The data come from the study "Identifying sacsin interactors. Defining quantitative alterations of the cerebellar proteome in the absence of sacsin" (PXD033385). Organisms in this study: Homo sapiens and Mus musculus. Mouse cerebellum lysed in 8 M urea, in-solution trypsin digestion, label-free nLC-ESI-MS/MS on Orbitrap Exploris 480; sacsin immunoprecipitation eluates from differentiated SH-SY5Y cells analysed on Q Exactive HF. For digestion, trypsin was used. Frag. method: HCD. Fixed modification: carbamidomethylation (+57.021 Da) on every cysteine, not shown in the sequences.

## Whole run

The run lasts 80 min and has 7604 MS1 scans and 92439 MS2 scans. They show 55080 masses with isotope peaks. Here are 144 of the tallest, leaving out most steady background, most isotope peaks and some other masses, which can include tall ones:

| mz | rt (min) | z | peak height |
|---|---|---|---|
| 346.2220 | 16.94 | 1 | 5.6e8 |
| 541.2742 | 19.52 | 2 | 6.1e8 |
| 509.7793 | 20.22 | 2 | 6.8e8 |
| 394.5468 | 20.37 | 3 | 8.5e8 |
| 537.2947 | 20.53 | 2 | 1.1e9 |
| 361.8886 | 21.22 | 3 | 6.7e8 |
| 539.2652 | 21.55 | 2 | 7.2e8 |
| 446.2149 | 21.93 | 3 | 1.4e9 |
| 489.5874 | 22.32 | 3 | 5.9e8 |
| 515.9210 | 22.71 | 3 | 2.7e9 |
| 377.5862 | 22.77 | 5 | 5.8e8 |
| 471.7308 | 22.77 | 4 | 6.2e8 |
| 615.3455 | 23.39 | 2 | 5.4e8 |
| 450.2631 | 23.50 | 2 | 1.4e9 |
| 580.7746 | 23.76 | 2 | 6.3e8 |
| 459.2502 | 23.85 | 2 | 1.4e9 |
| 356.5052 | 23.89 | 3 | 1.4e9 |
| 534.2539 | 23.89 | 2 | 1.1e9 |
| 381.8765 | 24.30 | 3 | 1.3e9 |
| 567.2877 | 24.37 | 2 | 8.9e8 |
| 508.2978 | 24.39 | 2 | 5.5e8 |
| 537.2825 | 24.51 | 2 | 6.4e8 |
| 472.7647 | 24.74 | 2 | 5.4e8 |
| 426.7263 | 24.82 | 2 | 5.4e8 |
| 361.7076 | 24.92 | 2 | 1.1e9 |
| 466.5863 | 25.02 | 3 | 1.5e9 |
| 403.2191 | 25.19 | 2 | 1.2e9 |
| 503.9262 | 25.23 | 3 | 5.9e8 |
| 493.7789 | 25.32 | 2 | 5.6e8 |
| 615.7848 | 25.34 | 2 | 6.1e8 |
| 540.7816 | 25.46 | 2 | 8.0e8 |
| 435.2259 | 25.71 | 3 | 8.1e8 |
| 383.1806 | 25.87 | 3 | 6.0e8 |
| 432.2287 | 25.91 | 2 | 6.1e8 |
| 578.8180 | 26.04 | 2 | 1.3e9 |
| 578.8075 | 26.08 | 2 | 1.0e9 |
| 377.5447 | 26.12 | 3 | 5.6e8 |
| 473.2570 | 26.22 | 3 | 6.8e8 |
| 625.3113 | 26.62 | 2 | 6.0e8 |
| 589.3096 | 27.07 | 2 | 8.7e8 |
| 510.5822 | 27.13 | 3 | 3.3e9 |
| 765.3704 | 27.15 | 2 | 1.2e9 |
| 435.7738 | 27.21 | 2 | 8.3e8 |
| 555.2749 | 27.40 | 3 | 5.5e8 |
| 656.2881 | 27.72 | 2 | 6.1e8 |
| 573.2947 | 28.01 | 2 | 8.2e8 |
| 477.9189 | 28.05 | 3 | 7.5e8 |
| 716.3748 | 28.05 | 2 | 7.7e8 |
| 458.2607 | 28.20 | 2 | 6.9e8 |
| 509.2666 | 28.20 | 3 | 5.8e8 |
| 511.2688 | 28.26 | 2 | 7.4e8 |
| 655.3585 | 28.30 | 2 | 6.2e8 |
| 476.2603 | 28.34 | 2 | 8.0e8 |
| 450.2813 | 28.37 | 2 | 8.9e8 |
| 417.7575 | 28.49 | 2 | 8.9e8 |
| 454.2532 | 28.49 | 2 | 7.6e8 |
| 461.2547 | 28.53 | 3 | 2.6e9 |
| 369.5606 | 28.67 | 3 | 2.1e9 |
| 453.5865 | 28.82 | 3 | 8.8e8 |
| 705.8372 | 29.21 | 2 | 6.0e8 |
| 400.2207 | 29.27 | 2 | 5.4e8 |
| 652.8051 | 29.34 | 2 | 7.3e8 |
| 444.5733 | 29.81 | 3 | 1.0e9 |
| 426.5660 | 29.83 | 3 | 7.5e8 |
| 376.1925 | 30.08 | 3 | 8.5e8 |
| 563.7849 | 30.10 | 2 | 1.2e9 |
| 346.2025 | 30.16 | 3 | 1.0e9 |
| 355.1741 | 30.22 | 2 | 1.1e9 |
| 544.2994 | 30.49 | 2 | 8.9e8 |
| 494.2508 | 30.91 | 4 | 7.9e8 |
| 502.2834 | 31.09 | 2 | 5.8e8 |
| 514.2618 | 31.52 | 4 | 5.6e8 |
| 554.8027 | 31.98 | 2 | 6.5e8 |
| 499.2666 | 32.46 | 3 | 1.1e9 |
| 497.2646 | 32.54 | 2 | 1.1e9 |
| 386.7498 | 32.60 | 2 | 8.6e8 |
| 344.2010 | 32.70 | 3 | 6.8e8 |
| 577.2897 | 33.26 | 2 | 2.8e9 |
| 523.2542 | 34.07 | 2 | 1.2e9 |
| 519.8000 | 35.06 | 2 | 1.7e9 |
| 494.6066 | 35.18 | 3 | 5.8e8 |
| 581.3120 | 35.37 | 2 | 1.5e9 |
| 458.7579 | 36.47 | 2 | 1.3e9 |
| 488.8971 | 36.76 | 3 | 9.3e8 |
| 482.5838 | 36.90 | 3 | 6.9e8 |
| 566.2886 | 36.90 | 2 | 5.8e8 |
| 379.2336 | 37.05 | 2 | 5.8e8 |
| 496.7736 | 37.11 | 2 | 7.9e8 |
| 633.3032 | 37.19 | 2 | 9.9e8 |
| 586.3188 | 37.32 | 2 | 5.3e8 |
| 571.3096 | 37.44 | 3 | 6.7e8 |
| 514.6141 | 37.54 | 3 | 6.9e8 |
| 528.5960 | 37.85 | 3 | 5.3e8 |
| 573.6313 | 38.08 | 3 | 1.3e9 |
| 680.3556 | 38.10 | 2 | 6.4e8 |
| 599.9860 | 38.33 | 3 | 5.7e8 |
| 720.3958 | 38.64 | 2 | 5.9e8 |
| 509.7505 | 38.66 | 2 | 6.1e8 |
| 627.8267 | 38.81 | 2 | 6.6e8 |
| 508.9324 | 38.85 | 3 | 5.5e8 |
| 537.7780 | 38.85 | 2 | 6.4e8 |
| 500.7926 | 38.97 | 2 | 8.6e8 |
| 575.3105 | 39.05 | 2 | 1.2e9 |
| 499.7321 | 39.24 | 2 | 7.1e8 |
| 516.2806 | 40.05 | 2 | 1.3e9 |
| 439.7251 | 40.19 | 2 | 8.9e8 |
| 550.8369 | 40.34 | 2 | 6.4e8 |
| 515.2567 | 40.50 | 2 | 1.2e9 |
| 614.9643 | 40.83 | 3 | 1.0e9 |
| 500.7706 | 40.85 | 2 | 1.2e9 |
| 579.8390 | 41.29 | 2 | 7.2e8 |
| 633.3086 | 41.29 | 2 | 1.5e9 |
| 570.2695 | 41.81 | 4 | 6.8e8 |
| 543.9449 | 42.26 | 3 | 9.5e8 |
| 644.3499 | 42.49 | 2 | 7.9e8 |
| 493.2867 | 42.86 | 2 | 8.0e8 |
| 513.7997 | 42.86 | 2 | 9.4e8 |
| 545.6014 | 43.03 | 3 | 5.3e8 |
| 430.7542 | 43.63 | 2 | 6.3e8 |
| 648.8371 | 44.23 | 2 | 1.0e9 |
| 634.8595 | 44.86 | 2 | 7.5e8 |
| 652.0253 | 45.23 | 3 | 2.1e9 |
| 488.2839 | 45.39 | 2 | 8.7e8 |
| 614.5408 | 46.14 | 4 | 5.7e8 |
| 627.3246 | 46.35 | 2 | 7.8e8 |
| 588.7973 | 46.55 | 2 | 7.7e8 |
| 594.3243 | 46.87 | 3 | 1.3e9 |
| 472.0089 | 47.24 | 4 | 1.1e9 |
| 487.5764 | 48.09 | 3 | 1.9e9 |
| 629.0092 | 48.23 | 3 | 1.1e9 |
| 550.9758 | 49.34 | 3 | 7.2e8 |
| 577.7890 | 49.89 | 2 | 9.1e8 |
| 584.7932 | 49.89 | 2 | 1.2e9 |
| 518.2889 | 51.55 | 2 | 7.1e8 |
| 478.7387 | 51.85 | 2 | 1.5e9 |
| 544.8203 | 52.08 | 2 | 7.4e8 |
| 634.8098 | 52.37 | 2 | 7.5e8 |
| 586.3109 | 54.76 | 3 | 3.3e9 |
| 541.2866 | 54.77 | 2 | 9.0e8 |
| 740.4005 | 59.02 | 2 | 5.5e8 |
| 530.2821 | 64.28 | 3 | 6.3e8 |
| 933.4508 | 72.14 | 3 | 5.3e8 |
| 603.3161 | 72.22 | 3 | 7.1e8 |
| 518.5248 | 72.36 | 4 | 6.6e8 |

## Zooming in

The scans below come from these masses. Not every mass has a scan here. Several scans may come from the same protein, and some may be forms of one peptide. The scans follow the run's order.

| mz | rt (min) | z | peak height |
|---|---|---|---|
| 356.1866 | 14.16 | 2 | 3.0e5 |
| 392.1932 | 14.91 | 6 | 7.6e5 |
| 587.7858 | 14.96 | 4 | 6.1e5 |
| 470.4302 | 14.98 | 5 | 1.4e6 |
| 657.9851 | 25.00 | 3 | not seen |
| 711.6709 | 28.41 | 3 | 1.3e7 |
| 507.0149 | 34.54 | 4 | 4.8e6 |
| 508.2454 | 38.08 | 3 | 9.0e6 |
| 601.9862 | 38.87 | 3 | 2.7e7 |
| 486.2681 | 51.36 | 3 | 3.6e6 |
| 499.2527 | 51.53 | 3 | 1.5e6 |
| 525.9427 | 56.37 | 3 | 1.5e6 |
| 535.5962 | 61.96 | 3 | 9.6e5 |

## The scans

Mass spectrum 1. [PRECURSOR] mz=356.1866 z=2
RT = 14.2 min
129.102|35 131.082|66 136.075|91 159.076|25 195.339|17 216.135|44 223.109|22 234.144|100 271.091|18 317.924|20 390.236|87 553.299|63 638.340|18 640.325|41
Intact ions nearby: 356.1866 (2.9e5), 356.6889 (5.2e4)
Fragment matches:
129.102 y1-H2O
131.082 a2
136.075 imm(Y)
159.076 b2
216.135 y2-H2O
234.144 y2
390.236 y4
553.299 y5
640.325 y6
Best match: ASYGVSK (prob. 85%); something unlisted (prob. 15%)

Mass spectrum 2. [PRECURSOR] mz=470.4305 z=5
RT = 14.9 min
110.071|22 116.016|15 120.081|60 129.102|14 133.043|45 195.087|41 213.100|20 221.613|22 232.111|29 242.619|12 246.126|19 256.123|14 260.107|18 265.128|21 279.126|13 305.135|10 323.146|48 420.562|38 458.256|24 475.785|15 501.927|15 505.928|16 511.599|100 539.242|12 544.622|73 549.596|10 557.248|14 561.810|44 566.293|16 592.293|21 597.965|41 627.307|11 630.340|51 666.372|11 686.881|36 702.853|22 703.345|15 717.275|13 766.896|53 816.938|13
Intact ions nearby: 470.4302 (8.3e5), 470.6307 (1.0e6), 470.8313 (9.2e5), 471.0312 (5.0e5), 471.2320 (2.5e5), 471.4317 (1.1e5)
Fragment matches:
110.071 imm(H)
120.081 imm(F)
129.102 y1-H2O
133.043 imm(C(cam))
195.087 b2
232.111 int(CV-CO)
260.107 int(CV)
279.126 b5++
305.135 b3-H2O
323.146 b3
420.562 y10+++
458.256 y11+++
475.785 y7++
511.599 y12+++
544.622 y13+++
557.248 b5
561.810 y9++
597.965 y14+++
630.340 y10++
666.372 y5
686.881 y11++
717.275 b6
766.896 y12++
Best match: GHQFSCVCLHGDRKPHERK (prob. 99%)

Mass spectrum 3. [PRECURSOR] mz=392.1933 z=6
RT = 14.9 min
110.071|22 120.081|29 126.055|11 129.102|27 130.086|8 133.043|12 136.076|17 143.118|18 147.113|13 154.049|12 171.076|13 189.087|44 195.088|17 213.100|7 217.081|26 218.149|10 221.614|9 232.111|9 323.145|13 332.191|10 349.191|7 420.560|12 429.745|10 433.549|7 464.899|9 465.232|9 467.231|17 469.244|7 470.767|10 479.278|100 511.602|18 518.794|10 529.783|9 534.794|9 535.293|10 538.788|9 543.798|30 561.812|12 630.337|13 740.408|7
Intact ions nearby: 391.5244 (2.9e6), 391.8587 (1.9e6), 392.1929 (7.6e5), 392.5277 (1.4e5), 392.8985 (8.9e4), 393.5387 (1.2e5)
Same neutral mass as scan 2, at another charge and at about the same time. Recurring here: scan 2's b2, b3, y9++, y10++, y10+++ and y12+++.
Fragment matches:
110.071 imm(H)
120.081 imm(F)
129.102 y1-H2O
130.086 y1-NH3
133.043 imm(C(cam))
147.113 y1
195.088 b2
323.145 b3
420.560 y10+++
511.602 y12+++
561.812 y9++
630.337 y10++
Best match: GHQFSCVCLHGDRKPHERK (prob. 90%)

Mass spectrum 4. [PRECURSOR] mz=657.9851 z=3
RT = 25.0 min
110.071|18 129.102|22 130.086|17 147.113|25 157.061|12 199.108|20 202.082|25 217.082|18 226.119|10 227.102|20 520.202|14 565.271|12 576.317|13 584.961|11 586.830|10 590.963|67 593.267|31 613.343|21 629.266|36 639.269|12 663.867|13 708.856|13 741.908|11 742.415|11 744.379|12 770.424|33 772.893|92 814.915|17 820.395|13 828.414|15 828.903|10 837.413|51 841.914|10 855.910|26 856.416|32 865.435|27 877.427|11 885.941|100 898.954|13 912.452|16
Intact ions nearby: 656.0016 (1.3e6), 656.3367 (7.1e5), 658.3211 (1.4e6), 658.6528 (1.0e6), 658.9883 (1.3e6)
Fragment matches:
199.108 int(PE-CO)
202.082 b2
227.102 int(PE)
576.317 y6
586.830 y12++
590.963 y18+++
708.856 y14++
744.379 y15++
772.893 y16++
828.414 y17-H2O++
828.903 y17-NH3++
837.413 y17++
855.910 b18++
856.416 b18++ 13C
877.427 y18-NH3++
885.941 y18++
Best match: SNPEGAEDRALGAQASVGSR (prob. 90%)

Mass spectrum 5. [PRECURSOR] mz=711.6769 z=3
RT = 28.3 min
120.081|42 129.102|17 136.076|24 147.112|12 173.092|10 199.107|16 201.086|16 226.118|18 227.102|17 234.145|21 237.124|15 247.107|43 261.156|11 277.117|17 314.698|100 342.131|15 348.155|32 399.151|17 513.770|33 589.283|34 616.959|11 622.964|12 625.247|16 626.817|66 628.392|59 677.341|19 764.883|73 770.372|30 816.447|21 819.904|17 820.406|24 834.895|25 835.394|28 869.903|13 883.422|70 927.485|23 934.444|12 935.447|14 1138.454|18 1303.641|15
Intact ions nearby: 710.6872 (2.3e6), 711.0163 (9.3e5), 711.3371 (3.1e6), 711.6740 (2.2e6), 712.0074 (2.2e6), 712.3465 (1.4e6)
Fragment matches:
120.081 imm(F)
129.102 y1-H2O
147.112 y1
173.092 a2
201.086 b2
234.145 y2
348.155 b3
764.883 y14++
819.904 y15-H2O++
820.406 y15-NH3++
927.485 y8
1303.641 y12
Best match: EAFEQPQTSSTPPRDLDSK (prob. 90%)

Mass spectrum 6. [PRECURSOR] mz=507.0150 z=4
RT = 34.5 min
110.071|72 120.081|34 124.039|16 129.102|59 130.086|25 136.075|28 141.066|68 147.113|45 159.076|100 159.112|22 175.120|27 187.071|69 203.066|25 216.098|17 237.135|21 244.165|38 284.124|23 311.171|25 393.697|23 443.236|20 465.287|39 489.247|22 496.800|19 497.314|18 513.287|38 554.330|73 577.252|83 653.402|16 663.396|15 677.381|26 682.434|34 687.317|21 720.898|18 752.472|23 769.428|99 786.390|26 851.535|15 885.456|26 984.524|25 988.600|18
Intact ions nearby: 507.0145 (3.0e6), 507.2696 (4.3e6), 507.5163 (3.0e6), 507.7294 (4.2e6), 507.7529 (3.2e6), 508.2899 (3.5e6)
Fragment matches:
110.071 imm(H)
129.102 y1-H2O
130.086 y1-NH3
147.113 y1
159.076 a2
187.071 b2
203.066 int(DS)
237.135 int(VH)
244.165 y2
311.171 int(PVN)
513.287 y14+++
554.330 y5
653.402 y6
663.396 y12++
687.317 int(PDTVHH)
720.898 y13++
752.472 y7
769.428 y14++
851.535 y8
984.524 y18++
988.600 y9
Best match: GEDSVPDTVHHVVVPVNPK (prob. 99%)

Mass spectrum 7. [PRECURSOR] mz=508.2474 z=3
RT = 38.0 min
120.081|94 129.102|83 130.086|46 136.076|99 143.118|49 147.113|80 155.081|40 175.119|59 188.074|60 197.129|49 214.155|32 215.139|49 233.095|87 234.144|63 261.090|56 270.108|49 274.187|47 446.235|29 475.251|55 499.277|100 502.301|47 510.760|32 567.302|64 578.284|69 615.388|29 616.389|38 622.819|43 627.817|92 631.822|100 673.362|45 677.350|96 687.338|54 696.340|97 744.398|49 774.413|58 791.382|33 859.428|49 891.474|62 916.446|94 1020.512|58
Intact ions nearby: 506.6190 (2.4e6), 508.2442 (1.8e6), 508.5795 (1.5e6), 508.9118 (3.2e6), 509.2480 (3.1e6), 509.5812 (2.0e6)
Fragment matches:
129.102 y1-H2O
130.086 y1-NH3
147.113 y1
233.095 a2
234.144 y2
261.090 b2
446.235 y8++
510.760 y9++
567.302 y10++
622.819 y11-H2O++
631.822 y11++
687.338 y12-H2O++
696.340 y12++
891.474 y8
1020.512 y9
Best match: MEELEAGRELMSK (prob. 99%)

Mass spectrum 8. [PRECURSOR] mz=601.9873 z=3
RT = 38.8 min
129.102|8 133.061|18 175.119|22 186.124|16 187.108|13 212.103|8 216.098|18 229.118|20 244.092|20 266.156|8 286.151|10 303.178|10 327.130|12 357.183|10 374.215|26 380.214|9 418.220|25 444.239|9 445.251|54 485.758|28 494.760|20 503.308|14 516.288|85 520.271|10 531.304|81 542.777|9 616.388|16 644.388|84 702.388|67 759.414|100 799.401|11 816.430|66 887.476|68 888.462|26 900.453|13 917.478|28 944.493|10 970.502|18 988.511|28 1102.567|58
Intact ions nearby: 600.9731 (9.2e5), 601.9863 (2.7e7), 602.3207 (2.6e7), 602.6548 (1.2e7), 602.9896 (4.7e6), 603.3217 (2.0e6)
Fragment matches:
175.119 y1
187.108 int(VS)
216.098 int(TN)
229.118 int(LD)
244.092 int(DQ)
266.156 b4++
286.151 y2-NH3
303.178 y2
357.183 y3-NH3
374.215 y3
380.214 b6++
418.220 b3
444.239 b7++
445.251 y4
485.758 b8-H2O++
494.760 b8++
503.308 a4
516.288 y5
531.304 b4
542.777 b9-H2O++
644.388 b5
702.388 y7
759.414 b6
799.401 y8-NH3
816.430 y8
887.476 b7
900.453 y9-NH3
917.478 y9
970.502 b8-H2O
988.511 b8
1102.567 b9
Best match: RNFILDQTNVSAAAQR (prob. 99%)

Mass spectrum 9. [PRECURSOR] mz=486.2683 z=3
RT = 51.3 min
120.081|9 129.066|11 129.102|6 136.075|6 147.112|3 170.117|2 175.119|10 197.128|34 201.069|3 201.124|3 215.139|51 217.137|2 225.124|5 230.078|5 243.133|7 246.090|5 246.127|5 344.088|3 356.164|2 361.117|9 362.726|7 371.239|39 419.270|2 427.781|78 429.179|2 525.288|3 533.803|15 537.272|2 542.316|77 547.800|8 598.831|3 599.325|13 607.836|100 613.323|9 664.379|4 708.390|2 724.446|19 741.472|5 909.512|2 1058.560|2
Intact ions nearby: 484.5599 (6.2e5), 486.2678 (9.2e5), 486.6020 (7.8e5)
Fragment matches:
175.119 y1
201.124 int(LS)
215.139 a2
225.124 b2-H2O
230.078 int(ND)
243.133 b2
246.090 int(MN)
356.164 b3-H2O
361.117 int(MND)
362.726 y6-NH3++
371.239 y6++
419.270 y7-NH3++
427.781 y7++
533.803 y9-NH3++
542.316 y9++
598.831 y10-H2O++
599.325 y10-NH3++
607.836 y10++
664.379 y11++
724.446 y6-NH3
741.472 y6
Best match: EIMNDIPIRLSR (prob. 99%)

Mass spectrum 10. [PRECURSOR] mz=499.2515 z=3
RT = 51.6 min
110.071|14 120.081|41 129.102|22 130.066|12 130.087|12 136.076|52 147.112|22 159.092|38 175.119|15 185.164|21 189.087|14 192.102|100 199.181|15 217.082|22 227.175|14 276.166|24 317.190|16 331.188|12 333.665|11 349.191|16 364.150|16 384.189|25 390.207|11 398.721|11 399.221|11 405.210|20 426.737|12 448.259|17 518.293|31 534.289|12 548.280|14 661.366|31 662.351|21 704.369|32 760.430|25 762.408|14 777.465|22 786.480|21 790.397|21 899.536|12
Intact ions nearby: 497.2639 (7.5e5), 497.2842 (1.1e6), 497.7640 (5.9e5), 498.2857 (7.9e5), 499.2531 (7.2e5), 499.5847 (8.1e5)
Fragment matches:
120.081 imm(F)
129.102 y1-H2O
130.087 y1-NH3
147.112 y1
189.087 a2
217.082 b2
349.191 y3
364.150 b3
448.259 y4
Best match: SEFLQESNLVMAK (prob. 99%)
Looks chimeric with: VRFMQQWLETR, charge 3, m/z 498.59; its peaks: y1 175.119, y2 276.166, y3 405.210, y4 518.293, b4 534.289, y5 704.369

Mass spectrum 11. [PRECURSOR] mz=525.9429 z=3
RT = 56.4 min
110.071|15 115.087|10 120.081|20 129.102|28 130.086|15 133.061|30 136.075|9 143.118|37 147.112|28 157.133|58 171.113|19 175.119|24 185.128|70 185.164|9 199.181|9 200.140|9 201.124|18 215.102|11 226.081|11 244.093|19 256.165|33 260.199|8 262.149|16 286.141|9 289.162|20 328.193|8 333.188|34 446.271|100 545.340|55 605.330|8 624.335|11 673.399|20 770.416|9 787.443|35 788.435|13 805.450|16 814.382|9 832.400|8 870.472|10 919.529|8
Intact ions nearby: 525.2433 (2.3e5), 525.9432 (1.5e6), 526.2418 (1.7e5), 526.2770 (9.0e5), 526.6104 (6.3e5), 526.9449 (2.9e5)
Fragment matches:
143.118 int(AV-CO)
157.133 a2
171.113 int(AV)
175.119 y1
185.128 b2
215.102 int(VD)
256.165 b3
262.149 y2
286.141 int(AVD)
333.188 y3
446.271 y4
545.340 y5
624.335 b7-H2O
673.399 y6
770.416 y7-NH3
787.443 y7
Best match: LAAVDATM(ox)NQVLASR (prob. 99%)

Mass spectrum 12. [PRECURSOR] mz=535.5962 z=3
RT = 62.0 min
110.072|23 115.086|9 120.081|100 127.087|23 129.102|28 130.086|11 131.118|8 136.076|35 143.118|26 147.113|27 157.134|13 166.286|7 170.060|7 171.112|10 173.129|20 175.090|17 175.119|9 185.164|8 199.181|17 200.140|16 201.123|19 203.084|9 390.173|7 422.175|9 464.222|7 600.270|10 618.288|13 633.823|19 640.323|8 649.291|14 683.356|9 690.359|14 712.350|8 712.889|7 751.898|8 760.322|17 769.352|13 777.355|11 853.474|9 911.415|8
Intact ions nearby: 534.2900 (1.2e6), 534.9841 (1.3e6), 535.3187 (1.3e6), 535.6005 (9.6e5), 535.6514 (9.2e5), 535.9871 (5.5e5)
Fragment matches:
120.081 imm(F)
129.102 y1-H2O
130.086 y1-NH3
147.113 y1
390.173 b3
422.175 y3
600.270 b5-H2O
618.288 b5
649.291 y5
760.322 y6-NH3
777.355 y6
Best match: QNFIDPLQNLCDK (prob. 99%)

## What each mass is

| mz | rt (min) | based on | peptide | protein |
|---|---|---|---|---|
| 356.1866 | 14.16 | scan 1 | ASYGVSK | Hnrnpu |
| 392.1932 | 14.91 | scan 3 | GHQFSCVCLHGDRKPHERK | Ddx1 |
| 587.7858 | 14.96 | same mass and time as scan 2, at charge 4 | GHQFSCVCLHGDRKPHERK | Ddx1 |
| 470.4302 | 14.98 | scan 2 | GHQFSCVCLHGDRKPHERK | Ddx1 |
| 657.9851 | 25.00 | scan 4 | SNPEGAEDRALGAQASVGSR | Babam1 |
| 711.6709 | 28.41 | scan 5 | EAFEQPQTSSTPPRDLDSK | Map2k6 |
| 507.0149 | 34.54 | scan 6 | GEDSVPDTVHHVVVPVNPK | Ddx1 |
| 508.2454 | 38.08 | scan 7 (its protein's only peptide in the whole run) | MEELEAGRELMSK | Galk1 (rests on one peptide) |
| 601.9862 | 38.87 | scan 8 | RNFILDQTNVSAAAQR | Hnrnpu |
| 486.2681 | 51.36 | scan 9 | EIMNDIPIRLSR | Pcif1 |
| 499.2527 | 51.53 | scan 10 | SEFLQESNLVMAK | Ttc7b |
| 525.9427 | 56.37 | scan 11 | LAAVDATM(ox)NQVLASR | a variant or close relative of Pdia6 |
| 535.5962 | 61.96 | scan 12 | QNFIDPLQNLCDK | Sh3gl1 |

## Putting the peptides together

- Scans 1 and 8: 2 peptides of Heterogeneous nuclear ribonucleoprotein U (Hnrnpu, Q8VEK3). These scans cover residues 301-307 and 551-566 of its 800 residues.
- Scans 2, 3 and 6: 2 peptides of ATP-dependent RNA helicase DDX1 (Ddx1, Q91VR5). These scans cover residues 433-451 and 537-555 of its 740 residues.